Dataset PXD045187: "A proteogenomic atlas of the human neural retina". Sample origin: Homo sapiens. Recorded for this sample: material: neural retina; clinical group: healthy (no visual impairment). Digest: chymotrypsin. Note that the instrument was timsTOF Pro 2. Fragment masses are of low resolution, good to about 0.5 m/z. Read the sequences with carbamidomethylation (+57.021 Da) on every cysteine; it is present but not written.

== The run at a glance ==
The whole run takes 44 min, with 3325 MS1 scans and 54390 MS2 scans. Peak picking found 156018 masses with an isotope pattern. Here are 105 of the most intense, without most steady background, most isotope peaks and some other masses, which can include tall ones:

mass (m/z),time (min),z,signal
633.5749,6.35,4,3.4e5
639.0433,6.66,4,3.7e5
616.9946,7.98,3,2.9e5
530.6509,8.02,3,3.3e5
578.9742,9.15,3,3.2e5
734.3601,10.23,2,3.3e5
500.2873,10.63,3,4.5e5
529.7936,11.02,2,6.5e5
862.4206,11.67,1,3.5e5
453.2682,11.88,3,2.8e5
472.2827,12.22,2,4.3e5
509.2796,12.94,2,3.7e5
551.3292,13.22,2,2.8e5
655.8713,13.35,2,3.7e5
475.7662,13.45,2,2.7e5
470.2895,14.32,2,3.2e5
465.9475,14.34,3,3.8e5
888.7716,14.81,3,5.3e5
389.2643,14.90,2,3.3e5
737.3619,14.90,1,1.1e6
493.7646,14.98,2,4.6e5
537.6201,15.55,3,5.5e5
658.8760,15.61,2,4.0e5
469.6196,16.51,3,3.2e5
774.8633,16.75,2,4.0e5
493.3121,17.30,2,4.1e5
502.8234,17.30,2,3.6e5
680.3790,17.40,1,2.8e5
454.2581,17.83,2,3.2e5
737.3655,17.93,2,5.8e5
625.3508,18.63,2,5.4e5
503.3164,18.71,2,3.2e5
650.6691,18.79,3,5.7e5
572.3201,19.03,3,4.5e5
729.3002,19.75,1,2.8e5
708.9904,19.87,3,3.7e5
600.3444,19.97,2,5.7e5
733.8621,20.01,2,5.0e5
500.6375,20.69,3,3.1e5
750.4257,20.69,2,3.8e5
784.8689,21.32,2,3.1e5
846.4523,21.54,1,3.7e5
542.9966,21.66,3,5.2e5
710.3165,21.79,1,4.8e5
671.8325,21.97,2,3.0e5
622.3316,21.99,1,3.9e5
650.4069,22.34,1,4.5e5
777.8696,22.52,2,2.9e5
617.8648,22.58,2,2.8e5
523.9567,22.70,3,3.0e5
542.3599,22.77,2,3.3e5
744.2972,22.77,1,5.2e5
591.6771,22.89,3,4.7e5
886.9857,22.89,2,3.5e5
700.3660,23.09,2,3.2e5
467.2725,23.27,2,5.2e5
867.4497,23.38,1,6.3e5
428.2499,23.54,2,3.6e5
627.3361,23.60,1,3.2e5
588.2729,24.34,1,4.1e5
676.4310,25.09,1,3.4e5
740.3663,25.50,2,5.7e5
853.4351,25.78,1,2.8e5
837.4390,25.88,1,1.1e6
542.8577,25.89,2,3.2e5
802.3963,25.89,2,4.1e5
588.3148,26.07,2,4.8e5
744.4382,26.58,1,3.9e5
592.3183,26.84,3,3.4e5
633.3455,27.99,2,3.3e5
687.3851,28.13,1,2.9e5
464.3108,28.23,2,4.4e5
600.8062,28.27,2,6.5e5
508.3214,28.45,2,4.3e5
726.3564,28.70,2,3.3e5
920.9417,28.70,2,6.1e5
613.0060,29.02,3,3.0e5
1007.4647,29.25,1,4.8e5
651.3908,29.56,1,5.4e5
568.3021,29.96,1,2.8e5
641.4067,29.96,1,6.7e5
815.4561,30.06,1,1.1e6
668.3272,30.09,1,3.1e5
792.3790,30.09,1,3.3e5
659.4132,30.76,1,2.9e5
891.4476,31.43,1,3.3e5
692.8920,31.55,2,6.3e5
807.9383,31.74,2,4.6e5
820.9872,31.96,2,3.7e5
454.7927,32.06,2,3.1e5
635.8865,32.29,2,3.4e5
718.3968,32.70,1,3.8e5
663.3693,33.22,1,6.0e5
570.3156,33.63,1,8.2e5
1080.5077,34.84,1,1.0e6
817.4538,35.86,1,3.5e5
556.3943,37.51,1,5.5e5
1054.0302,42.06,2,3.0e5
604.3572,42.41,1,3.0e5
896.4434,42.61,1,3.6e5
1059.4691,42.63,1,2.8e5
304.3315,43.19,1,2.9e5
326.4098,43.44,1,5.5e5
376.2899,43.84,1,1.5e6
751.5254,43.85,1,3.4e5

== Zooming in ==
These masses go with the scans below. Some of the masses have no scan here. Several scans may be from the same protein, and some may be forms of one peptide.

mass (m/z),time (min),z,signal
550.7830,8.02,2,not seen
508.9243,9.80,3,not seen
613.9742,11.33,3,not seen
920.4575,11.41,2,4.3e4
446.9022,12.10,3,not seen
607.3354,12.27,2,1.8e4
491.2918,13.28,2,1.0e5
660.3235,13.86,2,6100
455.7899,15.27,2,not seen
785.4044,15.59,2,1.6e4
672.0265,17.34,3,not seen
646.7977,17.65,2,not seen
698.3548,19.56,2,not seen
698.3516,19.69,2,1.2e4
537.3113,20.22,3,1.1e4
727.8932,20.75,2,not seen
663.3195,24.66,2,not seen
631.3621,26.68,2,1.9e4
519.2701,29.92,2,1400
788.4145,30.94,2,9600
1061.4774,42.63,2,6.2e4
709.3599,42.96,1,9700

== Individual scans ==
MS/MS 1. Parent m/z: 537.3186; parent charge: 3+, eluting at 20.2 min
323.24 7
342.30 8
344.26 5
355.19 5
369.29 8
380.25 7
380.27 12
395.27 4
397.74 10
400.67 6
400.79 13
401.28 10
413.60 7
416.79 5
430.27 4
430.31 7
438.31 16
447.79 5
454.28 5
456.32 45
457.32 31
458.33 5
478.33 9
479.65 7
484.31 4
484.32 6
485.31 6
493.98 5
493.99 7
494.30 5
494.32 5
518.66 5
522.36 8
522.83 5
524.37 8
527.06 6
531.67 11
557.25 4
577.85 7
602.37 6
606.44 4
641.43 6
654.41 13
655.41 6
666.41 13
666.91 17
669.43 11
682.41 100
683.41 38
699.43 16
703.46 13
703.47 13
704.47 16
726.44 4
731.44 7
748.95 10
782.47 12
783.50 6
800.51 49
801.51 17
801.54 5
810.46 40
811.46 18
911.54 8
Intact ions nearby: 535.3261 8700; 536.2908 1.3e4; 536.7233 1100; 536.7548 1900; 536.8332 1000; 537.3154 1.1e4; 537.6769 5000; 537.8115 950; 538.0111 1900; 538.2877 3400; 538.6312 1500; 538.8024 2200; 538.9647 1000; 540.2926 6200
Match: RLVSPEQPPKAKFL
Confidence in the match: very high, 99%
Source protein: Band 4.1-like protein 2 (EPB41L2, O43491)
Peaks accounted for:
369.29 → b3
400.79 → y7²⁺
438.31 → b4-H2O
454.28 → b8²⁺
456.32 → b4
478.33 → y4
531.67 → prec-H2O³⁺
577.85 → y10²⁺
602.37 → b11²⁺
606.44 → y5
654.41 → a6
666.41 → b12²⁺
682.41 → b6
683.41 → b6 M+1
703.46 → y6
800.51 → y7
801.51 → y7 M+1
810.46 → b7
811.46 → b7 M+1
911.54 → y8-NH3

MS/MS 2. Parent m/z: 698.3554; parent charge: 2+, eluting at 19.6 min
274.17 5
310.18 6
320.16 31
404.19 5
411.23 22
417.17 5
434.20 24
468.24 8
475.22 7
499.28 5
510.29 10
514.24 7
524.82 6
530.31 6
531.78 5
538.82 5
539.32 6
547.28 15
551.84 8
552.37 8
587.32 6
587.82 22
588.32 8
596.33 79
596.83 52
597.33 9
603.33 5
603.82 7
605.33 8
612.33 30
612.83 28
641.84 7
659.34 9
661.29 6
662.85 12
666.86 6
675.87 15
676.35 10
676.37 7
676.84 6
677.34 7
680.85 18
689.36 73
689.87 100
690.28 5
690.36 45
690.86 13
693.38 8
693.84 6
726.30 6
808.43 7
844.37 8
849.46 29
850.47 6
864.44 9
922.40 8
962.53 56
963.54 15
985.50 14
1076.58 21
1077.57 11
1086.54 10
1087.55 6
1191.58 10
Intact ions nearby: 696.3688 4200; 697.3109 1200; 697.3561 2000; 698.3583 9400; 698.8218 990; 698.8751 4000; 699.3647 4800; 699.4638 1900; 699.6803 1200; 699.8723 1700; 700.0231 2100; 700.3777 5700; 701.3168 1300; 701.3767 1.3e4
Match: ATHTGPKGVINDW
Confidence in the match: very high, 99%
Source protein: Phosducin (PDC, P20941)
Peaks accounted for:
310.18 → b3
320.16 → y2
411.23 → b4
417.17 → y3-NH3
434.20 → y3
468.24 → b5
538.82 → b11²⁺
547.28 → y4
596.33 → b12²⁺
603.33 → y11-H2O²⁺
612.33 → y11²⁺
662.85 → y12²⁺
676.35 → b7-NH3
689.36 → prec-H2O²⁺
693.38 → b7
849.46 → b9
850.47 → b9 M+1
962.53 → b10
963.54 → b10 M+1
985.50 → y9
1076.58 → b11
1077.57 → b11 M+1
1086.54 → y10
1087.55 → y10 M+1
1191.58 → b12

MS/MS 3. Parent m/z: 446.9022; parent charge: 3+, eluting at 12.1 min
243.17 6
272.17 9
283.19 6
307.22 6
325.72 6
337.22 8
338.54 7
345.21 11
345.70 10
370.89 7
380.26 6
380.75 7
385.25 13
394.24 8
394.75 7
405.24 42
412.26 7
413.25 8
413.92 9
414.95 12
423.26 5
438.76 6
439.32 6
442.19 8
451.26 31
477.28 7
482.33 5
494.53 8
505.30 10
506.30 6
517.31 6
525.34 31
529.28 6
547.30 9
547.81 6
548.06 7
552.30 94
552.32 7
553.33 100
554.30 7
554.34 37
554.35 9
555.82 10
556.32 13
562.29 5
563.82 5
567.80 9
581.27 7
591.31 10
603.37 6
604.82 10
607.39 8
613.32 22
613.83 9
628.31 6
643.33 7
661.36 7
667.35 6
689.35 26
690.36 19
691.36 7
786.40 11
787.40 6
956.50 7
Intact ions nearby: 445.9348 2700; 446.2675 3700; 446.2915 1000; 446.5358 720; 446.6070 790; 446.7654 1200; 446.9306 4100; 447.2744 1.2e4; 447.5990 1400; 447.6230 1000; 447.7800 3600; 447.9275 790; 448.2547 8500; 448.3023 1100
Match: IDRPAPHFERT
Confidence in the match: very high, 99%
Source protein: Band 4.1-like protein 2 (EPB41L2, O43491) (or a close relative)
Peaks accounted for:
325.72 → b6²⁺
345.21 → y5²⁺
385.25 → b3
405.24 → y3
482.33 → b4
552.30 → y4
553.33 → b5
554.30 → b5 M+1
555.82 → y9²⁺
613.32 → y10²⁺
689.35 → y5
786.40 → y6

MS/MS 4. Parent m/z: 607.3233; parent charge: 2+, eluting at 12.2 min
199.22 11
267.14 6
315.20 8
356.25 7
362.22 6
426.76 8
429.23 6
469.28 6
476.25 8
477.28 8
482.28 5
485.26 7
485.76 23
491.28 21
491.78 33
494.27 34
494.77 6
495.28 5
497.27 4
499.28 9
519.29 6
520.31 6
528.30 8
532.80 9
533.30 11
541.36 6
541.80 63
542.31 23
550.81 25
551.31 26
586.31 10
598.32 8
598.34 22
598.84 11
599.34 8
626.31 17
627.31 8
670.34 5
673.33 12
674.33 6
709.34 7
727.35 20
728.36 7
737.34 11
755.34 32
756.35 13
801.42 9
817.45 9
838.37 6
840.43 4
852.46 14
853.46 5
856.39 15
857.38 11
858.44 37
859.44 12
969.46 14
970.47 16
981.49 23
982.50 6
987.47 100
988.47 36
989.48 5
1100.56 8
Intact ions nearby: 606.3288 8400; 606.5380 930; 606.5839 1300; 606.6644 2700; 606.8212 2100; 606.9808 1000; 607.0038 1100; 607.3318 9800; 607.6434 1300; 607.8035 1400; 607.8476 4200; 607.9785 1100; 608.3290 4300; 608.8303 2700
Match: LIEGKSSHETL
Confidence in the match: very high, 99%
Source protein: a variant or close relative of Band 4.1-like protein 2 (EPB41L2, O43491)
Peaks accounted for:
199.22 → a2
356.25 → b3
362.22 → y3
426.76 → b8²⁺
485.26 → y9-H2O²⁺
491.28 → b9²⁺
494.27 → y9²⁺
499.28 → y4
541.36 → b5
541.80 → b10²⁺ or y10-H2O²⁺
550.81 → y10²⁺
586.31 → y5
598.34 → prec-H2O²⁺
673.33 → y6
674.33 → y6 M+1
801.42 → y7
840.43 → y8-H2O
852.46 → b8
853.46 → b8 M+1
858.44 → y8
859.44 → y8 M+1
969.46 → y9-H2O
970.47 → y9-NH3
981.49 → b9
982.50 → b9 M+1
987.47 → y9
988.47 → y9 M+1
1100.56 → y10

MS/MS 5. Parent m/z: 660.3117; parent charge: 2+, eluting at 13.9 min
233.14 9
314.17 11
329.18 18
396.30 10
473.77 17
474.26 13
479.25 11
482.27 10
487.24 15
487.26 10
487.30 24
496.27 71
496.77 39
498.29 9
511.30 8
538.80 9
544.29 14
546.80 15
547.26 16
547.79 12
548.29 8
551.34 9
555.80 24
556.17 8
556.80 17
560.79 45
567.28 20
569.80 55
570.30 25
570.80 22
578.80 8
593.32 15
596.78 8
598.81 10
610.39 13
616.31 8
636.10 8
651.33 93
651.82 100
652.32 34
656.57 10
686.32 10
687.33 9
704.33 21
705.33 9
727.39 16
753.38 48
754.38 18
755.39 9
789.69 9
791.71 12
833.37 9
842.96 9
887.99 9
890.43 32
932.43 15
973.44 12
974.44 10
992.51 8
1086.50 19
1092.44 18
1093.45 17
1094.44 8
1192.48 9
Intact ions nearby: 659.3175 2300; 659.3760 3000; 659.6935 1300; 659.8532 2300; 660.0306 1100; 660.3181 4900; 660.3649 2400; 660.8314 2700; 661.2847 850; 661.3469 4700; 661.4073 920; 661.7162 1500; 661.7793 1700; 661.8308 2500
Match: KVCVEHHTFY
Confidence in the match: very high, 99%
Source protein: Band 4.1-like protein 2 (EPB41L2, O43491)
Peaks accounted for:
329.18 → y2
487.30 → b4
496.27 → b8²⁺
546.80 → y8²⁺
567.28 → y4
569.80 → b9²⁺
616.31 → b5
651.33 → prec-H2O²⁺
686.32 → y5-H2O
704.33 → y5
705.33 → y5 M+1
753.38 → b6
754.38 → b6 M+1
833.37 → y6
890.43 → b7
932.43 → y7
973.44 → b8-H2O
1092.44 → y8

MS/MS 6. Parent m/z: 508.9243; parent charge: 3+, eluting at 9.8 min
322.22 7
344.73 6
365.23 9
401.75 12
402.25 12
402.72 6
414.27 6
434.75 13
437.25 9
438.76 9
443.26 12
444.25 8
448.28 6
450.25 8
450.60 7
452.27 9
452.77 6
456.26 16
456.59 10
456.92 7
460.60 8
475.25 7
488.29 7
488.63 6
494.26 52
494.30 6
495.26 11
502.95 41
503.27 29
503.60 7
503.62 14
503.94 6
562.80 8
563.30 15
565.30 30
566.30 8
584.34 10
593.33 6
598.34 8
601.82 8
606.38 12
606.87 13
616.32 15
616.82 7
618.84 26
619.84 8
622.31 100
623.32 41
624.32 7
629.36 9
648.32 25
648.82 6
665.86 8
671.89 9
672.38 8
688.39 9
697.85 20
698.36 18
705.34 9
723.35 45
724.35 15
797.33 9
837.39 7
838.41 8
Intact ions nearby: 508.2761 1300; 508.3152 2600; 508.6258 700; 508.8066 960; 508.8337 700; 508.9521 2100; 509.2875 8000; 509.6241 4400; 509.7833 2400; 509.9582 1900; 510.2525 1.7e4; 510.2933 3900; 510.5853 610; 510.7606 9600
Match: CKIKASNTGAGDRF
Confidence in the match: very high, 99%
Source protein: Phosducin (PDC, P20941)
Peaks accounted for:
322.22 → y2
401.75 → b7²⁺
402.25 → b3
437.25 → y3
443.26 → b8-H2O²⁺
452.27 → b8²⁺
494.26 → y4
502.95 → prec-H2O³⁺
565.30 → y5
566.30 → y5 M+1
584.34 → b5-NH3
618.84 → y12²⁺
622.31 → y6
623.32 → y6 M+1
688.39 → b6
723.35 → y7
724.35 → y7 M+1
837.39 → y8

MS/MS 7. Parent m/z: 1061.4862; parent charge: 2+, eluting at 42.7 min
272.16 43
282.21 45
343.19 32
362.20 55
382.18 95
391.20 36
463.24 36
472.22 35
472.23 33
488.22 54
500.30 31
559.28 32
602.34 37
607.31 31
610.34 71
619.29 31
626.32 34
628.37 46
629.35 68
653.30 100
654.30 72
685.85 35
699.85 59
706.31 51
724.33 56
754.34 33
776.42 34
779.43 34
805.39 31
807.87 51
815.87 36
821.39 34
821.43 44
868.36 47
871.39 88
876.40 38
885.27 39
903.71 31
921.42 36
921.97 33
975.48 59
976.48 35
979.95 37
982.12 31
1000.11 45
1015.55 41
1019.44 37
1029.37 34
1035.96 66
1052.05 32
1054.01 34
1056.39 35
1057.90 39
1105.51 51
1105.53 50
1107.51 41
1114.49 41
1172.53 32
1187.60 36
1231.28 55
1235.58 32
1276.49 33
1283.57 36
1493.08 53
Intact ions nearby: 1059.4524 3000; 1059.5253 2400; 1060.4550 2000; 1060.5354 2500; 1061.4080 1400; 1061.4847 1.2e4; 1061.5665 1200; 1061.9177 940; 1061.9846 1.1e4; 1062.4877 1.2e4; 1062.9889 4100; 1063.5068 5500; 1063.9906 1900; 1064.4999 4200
Match: ISVAEQFAEEFFAGDVESF
Confidence in the match: high, 90%
Source protein: Phosducin (PDC, P20941)
Peaks accounted for:
272.16 → a3
282.21 → b3-H2O
382.18 → y3
500.30 → b5
610.34 → b6-H2O
628.37 → b6
653.30 → y6
724.33 → y7
871.39 → y8
975.48 → b9
976.48 → b9 M+1
1276.49 → y11

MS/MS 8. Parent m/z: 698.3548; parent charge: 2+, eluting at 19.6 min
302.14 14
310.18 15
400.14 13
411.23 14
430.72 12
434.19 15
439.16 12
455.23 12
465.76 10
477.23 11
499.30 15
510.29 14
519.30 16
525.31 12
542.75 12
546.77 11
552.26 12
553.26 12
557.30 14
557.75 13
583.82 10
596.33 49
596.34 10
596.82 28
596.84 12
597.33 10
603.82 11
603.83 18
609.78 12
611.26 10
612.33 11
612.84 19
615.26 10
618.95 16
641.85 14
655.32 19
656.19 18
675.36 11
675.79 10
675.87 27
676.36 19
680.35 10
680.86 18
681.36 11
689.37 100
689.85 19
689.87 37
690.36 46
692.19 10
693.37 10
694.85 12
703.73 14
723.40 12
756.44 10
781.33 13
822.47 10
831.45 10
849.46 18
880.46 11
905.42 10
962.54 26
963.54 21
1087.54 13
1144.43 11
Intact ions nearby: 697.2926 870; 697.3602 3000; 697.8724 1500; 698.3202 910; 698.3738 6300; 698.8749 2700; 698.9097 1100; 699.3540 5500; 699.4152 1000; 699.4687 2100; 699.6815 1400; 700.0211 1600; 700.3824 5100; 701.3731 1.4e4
Same precursor as scan 2 and at about the same time. Shared peaks include scan 2's b3, b4, b7, b9, b10, b12²⁺, y3 and y11²⁺.
Match: ATHTGPKGVINDW
Confidence in the match: very high, 99%
Source protein: Phosducin (PDC, P20941)
Peaks accounted for:
302.14 → y2-H2O
310.18 → b3
411.23 → b4
434.19 → y3
596.33 → b12²⁺
612.33 → y11²⁺
675.36 → b7-H2O
676.36 → b7-NH3
689.37 → prec-H2O²⁺
693.37 → b7
831.45 → y7
849.46 → b9
962.54 → b10

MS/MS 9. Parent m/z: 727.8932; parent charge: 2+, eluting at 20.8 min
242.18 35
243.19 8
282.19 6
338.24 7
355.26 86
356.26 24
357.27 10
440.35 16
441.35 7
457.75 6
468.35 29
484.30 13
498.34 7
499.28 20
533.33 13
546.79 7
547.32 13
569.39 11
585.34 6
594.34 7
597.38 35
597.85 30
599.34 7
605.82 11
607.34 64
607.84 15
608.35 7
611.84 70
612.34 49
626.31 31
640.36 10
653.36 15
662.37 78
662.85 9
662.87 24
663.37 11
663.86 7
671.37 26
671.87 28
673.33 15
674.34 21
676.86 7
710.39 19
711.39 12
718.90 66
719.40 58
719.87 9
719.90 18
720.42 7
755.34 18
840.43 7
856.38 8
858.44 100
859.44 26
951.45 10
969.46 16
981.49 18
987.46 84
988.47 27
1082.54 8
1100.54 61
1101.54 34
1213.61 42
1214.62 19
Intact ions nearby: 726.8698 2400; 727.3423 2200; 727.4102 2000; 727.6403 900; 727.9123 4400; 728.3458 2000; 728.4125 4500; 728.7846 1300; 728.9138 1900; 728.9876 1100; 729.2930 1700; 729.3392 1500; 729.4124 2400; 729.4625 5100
Against scan 4, the neutral mass is about 241.14 Da heavier. Recurring here: scan 4's y4, y6, y8, y9 and y10. Moved by the same mass, divided by the ion's charge: that scan's b3 to 597.38 (b5 here), b8²⁺ to 547.32 (b10²⁺ here), b9²⁺ to 611.84 (b11²⁺ here), y10²⁺ to 671.37 (y12²⁺ here).
Match: LQLIEGKSSHETL
Confidence in the match: very high, 99%
Source protein: a variant or close relative of Band 4.1-like protein 2 (EPB41L2, O43491)
Peaks accounted for:
242.18 → b2
338.24 → b3-NH3
355.26 → b3
356.26 → b3 M+1
440.35 → a4
468.35 → b4
499.28 → y4
547.32 → b10²⁺
569.39 → a5
597.38 → b5
607.34 → y11²⁺
611.84 → b11²⁺
662.37 → b12²⁺ or y12-H2O²⁺
671.37 → y12²⁺
673.33 → y6
718.90 → prec-H2O²⁺
840.43 → y8-H2O
858.44 → y8
859.44 → y8 M+1
969.46 → y9-H2O
987.46 → y9
988.47 → y9 M+1
1082.54 → y10-H2O
1100.54 → y10
1101.54 → y10 M+1
1213.61 → y11
1214.62 → y11 M+1

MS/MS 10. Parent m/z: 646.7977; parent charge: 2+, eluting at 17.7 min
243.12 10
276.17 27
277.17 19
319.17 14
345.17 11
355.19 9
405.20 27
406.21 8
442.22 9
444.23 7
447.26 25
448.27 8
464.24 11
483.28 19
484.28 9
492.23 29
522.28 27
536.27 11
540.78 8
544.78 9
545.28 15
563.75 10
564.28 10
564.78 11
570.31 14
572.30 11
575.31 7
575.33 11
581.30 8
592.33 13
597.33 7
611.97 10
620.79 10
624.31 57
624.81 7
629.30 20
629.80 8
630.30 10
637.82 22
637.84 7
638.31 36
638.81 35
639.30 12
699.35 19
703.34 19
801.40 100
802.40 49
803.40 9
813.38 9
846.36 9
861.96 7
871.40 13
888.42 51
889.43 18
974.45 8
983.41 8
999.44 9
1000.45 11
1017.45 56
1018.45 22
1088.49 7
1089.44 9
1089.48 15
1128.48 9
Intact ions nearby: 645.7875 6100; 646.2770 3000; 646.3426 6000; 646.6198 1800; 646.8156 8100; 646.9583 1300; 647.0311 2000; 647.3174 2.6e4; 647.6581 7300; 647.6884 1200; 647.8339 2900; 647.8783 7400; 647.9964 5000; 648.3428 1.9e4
Match: FQESPEQKNW
Confidence in the match: very high, 99%
Source protein: Band 4.1-like protein 2 (EPB41L2, O43491)
Peaks accounted for:
276.17 → b2
319.17 → y2
405.20 → b3
406.21 → b3 M+1
447.26 → y3
448.27 → y3 M+1
464.24 → a4
492.23 → b4
572.30 → b5-NH3
575.33 → y4
637.82 → prec-H2O²⁺
801.40 → y6
802.40 → y6 M+1
846.36 → b7
871.40 → y7-NH3
888.42 → y7
889.43 → y7 M+1
974.45 → b8
999.44 → y8-H2O
1000.45 → y8-NH3
1017.45 → y8
1018.45 → y8 M+1
1088.49 → b9
1128.48 → y9-NH3

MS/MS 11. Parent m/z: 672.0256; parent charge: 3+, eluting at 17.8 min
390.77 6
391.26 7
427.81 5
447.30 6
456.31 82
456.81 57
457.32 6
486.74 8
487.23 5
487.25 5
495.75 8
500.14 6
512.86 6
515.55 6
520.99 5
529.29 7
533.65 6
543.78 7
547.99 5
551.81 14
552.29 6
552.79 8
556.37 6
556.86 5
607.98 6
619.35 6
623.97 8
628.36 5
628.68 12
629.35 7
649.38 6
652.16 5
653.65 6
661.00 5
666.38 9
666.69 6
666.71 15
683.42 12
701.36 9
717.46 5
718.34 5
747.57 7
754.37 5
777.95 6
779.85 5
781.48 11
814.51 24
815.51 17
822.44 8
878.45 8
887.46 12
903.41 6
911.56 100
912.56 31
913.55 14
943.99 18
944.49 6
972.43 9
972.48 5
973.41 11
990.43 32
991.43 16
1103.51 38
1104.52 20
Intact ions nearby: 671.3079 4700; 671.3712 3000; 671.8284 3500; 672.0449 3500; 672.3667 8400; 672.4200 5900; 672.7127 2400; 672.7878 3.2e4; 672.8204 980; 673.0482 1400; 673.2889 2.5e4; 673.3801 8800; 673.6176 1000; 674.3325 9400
Match: KLESQDSDSIPPSKKEIL
Confidence in the match: high, 90%
Source protein: Phosducin (PDC, P20941)
Peaks accounted for:
456.31 → y8²⁺
486.74 → b9-H2O²⁺
495.75 → b9²⁺
512.86 → y9²⁺
552.29 → b10²⁺
556.37 → y10²⁺
666.38 → prec-H2O³⁺
683.42 → b6-H2O
701.36 → b6
717.46 → y6
814.51 → y7
822.44 → y15²⁺
903.41 → b8
911.56 → y8
912.56 → y8 M+1
943.99 → y17²⁺
972.43 → b9-H2O
973.41 → b9-NH3
990.43 → b9
991.43 → b9 M+1
1103.51 → b10
1104.52 → b10 M+1

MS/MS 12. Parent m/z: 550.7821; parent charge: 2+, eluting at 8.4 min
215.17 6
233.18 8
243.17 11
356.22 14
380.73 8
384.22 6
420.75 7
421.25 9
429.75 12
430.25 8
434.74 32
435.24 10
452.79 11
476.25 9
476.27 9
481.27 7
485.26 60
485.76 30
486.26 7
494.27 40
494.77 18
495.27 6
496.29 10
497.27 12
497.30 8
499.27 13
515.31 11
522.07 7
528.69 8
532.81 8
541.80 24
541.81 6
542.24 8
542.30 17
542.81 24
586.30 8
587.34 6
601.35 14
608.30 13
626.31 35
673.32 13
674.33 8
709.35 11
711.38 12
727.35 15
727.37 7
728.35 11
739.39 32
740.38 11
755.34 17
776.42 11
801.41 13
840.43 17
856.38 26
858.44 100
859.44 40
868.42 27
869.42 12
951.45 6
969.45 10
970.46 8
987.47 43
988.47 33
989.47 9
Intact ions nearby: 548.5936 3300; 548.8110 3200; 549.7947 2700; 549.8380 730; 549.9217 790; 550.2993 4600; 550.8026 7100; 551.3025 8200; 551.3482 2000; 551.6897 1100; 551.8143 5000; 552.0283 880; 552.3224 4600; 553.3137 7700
Against scan 4, this peptide measures about 113.08 Da lighter. The peaks in common include that scan's y4, y5, y6, y7, y8, y9 and y9²⁺. Moved by the same mass, divided by the ion's charge: that scan's b3 to 243.17 (b2 here), b8 to 739.39 (b7 here), b9 to 868.42 (b8 here), b9²⁺ to 434.74 (b8²⁺ here).
Match: IEGKSSHETL
Confidence in the match: very high, 99%
Source protein: a variant or close relative of Band 4.1-like protein 2 (EPB41L2, O43491)
Peaks accounted for:
233.18 → y2
243.17 → b2
420.75 → y8-H2O²⁺
429.75 → y8²⁺
434.74 → b8²⁺
481.27 → y4-H2O
485.26 → b9²⁺ or y9-H2O²⁺
494.27 → y9²⁺
497.27 → b5-H2O
499.27 → y4
515.31 → b5
541.80 → prec-H2O²⁺
586.30 → y5
673.32 → y6
674.33 → y6 M+1
711.38 → a7
739.39 → b7
740.38 → b7 M+1
801.41 → y7
840.43 → y8-H2O or a8
858.44 → y8
859.44 → y8 M+1
868.42 → b8
869.42 → b8 M+1
951.45 → b9-H2O
969.45 → b9
987.47 → y9
988.47 → y9 M+1

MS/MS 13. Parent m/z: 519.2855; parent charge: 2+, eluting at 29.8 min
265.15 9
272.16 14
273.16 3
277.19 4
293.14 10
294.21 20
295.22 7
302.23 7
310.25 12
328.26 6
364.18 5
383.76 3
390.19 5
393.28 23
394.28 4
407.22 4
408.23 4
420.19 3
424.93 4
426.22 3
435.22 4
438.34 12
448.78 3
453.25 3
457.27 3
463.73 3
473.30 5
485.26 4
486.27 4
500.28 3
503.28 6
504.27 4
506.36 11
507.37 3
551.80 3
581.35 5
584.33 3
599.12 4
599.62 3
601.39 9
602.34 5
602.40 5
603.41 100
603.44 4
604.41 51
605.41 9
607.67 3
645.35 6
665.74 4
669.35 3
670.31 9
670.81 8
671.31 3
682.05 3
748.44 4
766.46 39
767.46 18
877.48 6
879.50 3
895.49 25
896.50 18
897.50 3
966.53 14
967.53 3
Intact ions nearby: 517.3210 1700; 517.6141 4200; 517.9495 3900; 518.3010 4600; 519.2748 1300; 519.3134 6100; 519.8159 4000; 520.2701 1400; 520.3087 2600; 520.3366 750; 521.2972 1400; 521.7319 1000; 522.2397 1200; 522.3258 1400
Match: AAEYPIVKF
Confidence in the match: very high, 99%
Source protein: Phosducin (PDC, P20941)
Peaks accounted for:
272.16 → b3
277.19 → y2-NH3
294.21 → y2
302.23 → y5²⁺
383.76 → y6²⁺
393.28 → y3
394.28 → y3 M+1
407.22 → a4
435.22 → b4
506.36 → y4
507.37 → y4 M+1
603.41 → y5
645.35 → b6
748.44 → y6-H2O
766.46 → y6
767.46 → y6 M+1
877.48 → y7-H2O
895.49 → y7
896.50 → y7 M+1
966.53 → y8
967.53 → y8 M+1

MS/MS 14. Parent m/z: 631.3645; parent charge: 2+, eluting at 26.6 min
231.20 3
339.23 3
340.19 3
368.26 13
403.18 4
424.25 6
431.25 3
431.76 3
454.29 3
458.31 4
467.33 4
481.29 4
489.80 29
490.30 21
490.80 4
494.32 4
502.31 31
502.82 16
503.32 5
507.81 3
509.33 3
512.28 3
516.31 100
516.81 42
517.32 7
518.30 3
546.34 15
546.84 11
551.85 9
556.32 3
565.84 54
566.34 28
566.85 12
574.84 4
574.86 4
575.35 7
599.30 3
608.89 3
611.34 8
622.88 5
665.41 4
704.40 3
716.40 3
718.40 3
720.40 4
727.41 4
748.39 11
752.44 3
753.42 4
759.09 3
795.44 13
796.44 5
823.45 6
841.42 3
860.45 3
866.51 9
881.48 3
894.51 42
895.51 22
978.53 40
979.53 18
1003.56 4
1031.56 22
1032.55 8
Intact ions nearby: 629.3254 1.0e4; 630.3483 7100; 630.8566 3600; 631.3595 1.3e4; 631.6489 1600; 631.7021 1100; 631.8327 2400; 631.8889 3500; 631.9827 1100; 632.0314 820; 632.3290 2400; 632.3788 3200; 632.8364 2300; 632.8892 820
Match: GLLPEREVHVL
Confidence in the match: very high, 99%
Source protein: Phosducin (PDC, P20941)
Peaks accounted for:
231.20 → y2
368.26 → y3
467.33 → y4
489.80 → y8²⁺
516.31 → b9²⁺
546.34 → y9²⁺
565.84 → b10²⁺
752.44 → y6
795.44 → b7
796.44 → b7 M+1
866.51 → a8
881.48 → y7
894.51 → b8
895.51 → b8 M+1
978.53 → y8
979.53 → y8 M+1
1003.56 → a9
1031.56 → b9
1032.55 → b9 M+1

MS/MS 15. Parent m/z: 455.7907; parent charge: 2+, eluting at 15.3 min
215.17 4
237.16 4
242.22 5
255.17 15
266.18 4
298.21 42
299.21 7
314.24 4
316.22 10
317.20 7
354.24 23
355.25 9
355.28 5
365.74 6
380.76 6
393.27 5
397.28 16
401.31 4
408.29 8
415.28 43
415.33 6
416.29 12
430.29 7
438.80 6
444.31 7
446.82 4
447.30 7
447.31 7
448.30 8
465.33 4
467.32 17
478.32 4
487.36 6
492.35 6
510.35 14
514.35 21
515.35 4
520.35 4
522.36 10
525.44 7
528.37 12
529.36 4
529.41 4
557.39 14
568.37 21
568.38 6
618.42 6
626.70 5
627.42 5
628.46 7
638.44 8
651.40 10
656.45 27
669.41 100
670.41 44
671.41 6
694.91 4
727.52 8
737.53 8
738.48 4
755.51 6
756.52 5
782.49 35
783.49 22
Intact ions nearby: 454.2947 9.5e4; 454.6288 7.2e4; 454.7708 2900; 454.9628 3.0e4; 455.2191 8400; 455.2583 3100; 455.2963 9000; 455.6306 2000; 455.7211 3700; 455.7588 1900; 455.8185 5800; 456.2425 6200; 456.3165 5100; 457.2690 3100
Match: KITTIVVH
Confidence in the match: very high, 99%
Source protein: Phosducin (PDC, P20941)
Peaks accounted for:
237.16 → y2-H2O
242.22 → b2
255.17 → y2
354.24 → y3
444.31 → b4
467.32 → y4
557.39 → b5
568.37 → y5
628.46 → a6
638.44 → b6-H2O
651.40 → y6-H2O
656.45 → b6
669.41 → y6
670.41 → y6 M+1
727.52 → a7
737.53 → b7-H2O
755.51 → b7
782.49 → y7
783.49 → y7 M+1

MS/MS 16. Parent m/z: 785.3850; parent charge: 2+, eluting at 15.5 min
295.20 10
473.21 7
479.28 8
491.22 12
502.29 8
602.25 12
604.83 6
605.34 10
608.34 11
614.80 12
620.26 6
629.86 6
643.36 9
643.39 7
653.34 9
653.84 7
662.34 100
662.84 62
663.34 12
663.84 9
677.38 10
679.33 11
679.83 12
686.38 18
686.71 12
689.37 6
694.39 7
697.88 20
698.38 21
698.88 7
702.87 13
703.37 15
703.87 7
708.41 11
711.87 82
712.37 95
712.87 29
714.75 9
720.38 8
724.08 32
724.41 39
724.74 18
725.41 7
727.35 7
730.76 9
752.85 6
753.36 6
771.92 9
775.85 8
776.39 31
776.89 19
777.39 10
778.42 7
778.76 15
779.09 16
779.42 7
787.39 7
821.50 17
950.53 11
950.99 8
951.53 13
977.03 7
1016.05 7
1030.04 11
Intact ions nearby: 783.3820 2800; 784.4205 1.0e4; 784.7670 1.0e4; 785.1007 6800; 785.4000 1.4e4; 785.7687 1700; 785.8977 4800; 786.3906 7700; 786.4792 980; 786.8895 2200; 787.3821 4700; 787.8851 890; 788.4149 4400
Match: VLEHTKIEEEDVE
Confidence in the match: very high, 99%
Source protein: Phosducin (PDC, P20941)
Peaks accounted for:
473.21 → y4-H2O
479.28 → b4
491.22 → y4
602.25 → y5-H2O
614.80 → y10²⁺
620.26 → y5
662.34 → b11²⁺
679.33 → y11²⁺
708.41 → b6
711.87 → b12²⁺
776.39 → prec-H2O²⁺
821.50 → b7
950.53 → b8

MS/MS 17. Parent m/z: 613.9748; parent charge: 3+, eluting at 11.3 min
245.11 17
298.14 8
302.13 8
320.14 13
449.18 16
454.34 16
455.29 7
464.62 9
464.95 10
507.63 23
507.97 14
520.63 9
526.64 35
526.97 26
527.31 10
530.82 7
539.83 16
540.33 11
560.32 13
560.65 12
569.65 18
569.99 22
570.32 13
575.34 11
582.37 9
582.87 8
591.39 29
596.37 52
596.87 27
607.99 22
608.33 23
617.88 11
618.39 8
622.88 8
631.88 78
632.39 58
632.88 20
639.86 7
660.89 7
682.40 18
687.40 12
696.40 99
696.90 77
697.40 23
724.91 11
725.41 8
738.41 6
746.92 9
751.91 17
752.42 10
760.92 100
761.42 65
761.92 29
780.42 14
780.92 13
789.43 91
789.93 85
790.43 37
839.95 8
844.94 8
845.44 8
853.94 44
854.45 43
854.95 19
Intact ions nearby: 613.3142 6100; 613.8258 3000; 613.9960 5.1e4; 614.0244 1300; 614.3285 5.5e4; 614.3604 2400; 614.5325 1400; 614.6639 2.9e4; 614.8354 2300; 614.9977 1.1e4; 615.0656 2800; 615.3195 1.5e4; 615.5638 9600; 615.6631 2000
Match: RVVVHKETELAEEGED
Confidence in the match: very high, 99%
Source protein: Band 4.1-like protein 2 (EPB41L2, O43491)
Peaks accounted for:
245.11 → y2-H2O
302.13 → y3-H2O
320.14 → y3
449.18 → y4
454.34 → b4
455.29 → b4 M+1
526.64 → b14³⁺
530.82 → b9-H2O²⁺
539.83 → b9²⁺
591.39 → b5
596.37 → b10²⁺
622.88 → b11-H2O²⁺
631.88 → b11²⁺
696.40 → b12²⁺
760.92 → b13²⁺
789.43 → b14²⁺
853.94 → b15²⁺

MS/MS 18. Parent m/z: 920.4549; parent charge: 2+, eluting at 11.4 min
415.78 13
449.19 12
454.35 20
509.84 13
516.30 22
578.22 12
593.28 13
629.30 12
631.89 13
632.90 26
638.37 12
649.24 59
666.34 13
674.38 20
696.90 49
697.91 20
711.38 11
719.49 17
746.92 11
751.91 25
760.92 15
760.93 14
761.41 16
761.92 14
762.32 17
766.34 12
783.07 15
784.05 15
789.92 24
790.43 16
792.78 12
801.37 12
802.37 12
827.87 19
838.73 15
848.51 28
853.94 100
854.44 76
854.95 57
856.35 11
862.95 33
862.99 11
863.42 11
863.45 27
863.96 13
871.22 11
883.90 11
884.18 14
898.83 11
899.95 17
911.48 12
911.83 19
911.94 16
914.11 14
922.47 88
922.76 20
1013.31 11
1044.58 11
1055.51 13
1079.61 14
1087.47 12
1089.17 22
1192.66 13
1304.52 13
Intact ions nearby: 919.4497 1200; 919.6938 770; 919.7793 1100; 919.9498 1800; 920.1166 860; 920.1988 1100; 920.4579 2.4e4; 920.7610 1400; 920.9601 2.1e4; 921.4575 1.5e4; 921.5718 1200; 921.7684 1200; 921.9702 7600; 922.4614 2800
Same neutral mass as scan 17, at another charge and at about the same time. Shared peaks include scan 17's b4, b15²⁺ and y4.
Match: RVVVHKETELAEEGED
Confidence in the match: very high, 99%
Source protein: Band 4.1-like protein 2 (EPB41L2, O43491)
Peaks accounted for:
449.19 → y4
454.35 → b4
578.22 → y5
649.24 → y6
719.49 → b6
762.32 → y7
848.51 → b7
853.94 → b15²⁺
911.48 → prec-H2O²⁺

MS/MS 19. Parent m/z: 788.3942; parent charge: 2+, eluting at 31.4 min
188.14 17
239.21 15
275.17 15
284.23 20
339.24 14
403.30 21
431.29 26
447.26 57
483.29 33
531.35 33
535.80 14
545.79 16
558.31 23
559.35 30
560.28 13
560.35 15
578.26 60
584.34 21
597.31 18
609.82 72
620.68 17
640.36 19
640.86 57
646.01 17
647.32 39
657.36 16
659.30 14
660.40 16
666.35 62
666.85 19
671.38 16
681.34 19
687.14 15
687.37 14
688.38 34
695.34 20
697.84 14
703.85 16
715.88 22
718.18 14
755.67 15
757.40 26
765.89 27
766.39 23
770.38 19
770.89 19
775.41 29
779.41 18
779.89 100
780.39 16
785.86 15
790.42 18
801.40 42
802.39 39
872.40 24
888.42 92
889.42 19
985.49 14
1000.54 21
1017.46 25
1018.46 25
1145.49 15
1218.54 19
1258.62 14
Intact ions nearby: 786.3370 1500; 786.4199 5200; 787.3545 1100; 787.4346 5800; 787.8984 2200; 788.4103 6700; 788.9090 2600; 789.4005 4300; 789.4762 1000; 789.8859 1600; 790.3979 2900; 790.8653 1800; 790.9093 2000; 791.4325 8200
Relative to scan 10, the neutral mass is about 283.19 Da heavier. The peaks in common include that scan's y3, y6, y7 and y8. Shifted by that mass: scan 10's b2 to 559.35 (b5 here), b3 to 688.38 (b6 here), b4 to 775.41 (b7 here).
Match: GLLFQESPEQKNW
Confidence in the match: very high, 99%
Source protein: Band 4.1-like protein 2 (EPB41L2, O43491)
Peaks accounted for:
284.23 → b3
403.30 → a4
431.29 → b4
447.26 → y3
531.35 → a5
558.31 → y4-NH3
559.35 → b5
560.28 → b5 M+1
660.40 → a6
671.38 → b6-NH3
687.37 → y5-NH3
688.38 → b6
757.40 → b7-H2O
775.41 → b7
779.41 → prec-H2O²⁺
801.40 → y6
872.40 → b8
888.42 → y7
889.42 → y7 M+1
1017.46 → y8
1145.49 → y9

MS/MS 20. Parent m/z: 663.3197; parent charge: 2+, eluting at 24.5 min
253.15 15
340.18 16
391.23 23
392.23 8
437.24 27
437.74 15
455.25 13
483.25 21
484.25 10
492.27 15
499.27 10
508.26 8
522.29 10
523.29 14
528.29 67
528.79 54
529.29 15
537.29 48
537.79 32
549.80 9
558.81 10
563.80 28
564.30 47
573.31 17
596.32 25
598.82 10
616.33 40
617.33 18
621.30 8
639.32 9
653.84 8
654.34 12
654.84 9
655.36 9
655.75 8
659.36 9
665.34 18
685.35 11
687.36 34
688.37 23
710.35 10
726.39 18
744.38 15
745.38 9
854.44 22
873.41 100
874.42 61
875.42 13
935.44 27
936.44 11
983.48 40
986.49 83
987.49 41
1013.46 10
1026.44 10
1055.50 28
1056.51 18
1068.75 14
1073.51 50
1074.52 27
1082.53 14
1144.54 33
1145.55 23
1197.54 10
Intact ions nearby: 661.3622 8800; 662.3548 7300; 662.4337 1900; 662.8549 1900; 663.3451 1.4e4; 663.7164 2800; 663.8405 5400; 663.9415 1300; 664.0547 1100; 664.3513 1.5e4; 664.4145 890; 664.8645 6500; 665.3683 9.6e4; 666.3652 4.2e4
Match: KDFPGAAGEISAY
Confidence in the match: very high, 99%
Source protein: Band 4.1-like protein 2 (EPB41L2, O43491)
Peaks accounted for:
253.15 → y2
340.18 → y3
391.23 → b3
392.23 → b3 M+1
437.24 → b9²⁺
528.29 → b5-NH3
537.29 → b11²⁺
616.33 → b6
617.33 → b6 M+1
621.30 → y6-H2O
639.32 → y6
654.34 → prec-H2O²⁺
659.36 → a7
687.36 → b7
710.35 → y7
726.39 → b8-H2O
744.38 → b8
873.41 → b9
874.42 → b9 M+1
935.44 → y10
936.44 → y10 M+1
986.49 → b10
987.49 → b10 M+1
1055.50 → b11-H2O
1073.51 → b11
1074.52 → b11 M+1
1082.53 → y11
1144.54 → b12
1145.55 → b12 M+1
1197.54 → y12

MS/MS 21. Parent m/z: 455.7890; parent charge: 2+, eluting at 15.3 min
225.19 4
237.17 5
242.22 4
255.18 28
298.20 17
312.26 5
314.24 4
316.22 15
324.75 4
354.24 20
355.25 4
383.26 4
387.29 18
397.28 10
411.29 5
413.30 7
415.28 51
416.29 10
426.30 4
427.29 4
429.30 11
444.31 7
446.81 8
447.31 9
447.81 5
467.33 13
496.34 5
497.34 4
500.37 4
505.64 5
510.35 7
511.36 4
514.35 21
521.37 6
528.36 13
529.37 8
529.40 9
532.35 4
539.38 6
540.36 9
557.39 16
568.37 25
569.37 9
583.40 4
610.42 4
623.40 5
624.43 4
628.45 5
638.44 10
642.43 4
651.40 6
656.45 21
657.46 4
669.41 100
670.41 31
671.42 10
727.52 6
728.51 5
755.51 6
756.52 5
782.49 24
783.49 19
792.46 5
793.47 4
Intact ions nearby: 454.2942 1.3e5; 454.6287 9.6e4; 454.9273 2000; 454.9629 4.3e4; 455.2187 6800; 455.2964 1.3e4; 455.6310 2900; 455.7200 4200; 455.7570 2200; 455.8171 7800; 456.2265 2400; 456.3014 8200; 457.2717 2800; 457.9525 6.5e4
The same precursor as scan 15 and at about the same time. The peaks in common include that scan's b6, b7, y2, y3, y4, y5, y6 and y7.
Match: KITTIVVH
Confidence in the match: very high, 99%
Source protein: Phosducin (PDC, P20941)
Peaks accounted for:
225.19 → b2-NH3
237.17 → y2-H2O
242.22 → b2
255.18 → y2
354.24 → y3
355.25 → y3 M+1
426.30 → b4-H2O
444.31 → b4
467.33 → y4
539.38 → b5-H2O
540.36 → b5-NH3
557.39 → b5
568.37 → y5
569.37 → y5 M+1
628.45 → a6
638.44 → b6-H2O
651.40 → y6-H2O
656.45 → b6
657.46 → b6 M+1
669.41 → y6
670.41 → y6 M+1
727.52 → a7
755.51 → b7
782.49 → y7

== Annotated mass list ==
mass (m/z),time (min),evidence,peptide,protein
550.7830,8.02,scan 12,IEGKSSHETL,a variant or close relative of EPB41L2
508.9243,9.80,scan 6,CKIKASNTGAGDRF,PDC
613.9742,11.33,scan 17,RVVVHKETELAEEGED,EPB41L2
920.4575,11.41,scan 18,RVVVHKETELAEEGED,EPB41L2
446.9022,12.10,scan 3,IDRPAPHFERT,EPB41L2 (or a close relative)
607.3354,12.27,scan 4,LIEGKSSHETL,a variant or close relative of EPB41L2
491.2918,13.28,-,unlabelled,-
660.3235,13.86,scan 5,KVCVEHHTFY,EPB41L2
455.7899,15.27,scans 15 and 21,KITTIVVH,PDC
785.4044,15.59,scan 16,VLEHTKIEEEDVE,PDC
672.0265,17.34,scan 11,KLESQDSDSIPPSKKEIL,PDC
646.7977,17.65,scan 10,FQESPEQKNW,EPB41L2
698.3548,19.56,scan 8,ATHTGPKGVINDW,PDC
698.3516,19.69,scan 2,ATHTGPKGVINDW,PDC
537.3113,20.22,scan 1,RLVSPEQPPKAKFL,EPB41L2
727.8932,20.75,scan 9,LQLIEGKSSHETL,a variant or close relative of EPB41L2
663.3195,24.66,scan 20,KDFPGAAGEISAY,EPB41L2
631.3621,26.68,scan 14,GLLPEREVHVL,PDC
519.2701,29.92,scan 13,AAEYPIVKF,PDC
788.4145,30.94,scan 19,GLLFQESPEQKNW,EPB41L2
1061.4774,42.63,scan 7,ISVAEQFAEEFFAGDVESF,PDC
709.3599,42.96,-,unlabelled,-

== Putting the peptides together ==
- Scans 1, 3, 4, 5, 9, 10, 12, 17, 18, 19 and 20: 10 peptides of Band 4.1-like protein 2 (EPB41L2, O43491) or of its close relatives.
- Scans 2, 6, 7, 8, 11, 13, 14, 15, 16 and 21: 8 peptides of Phosducin (PDC, P20941). These scans cover residues 17-29, 33-50, 132-139, 159-181, 202-220 and 225-246 of its 246 residues.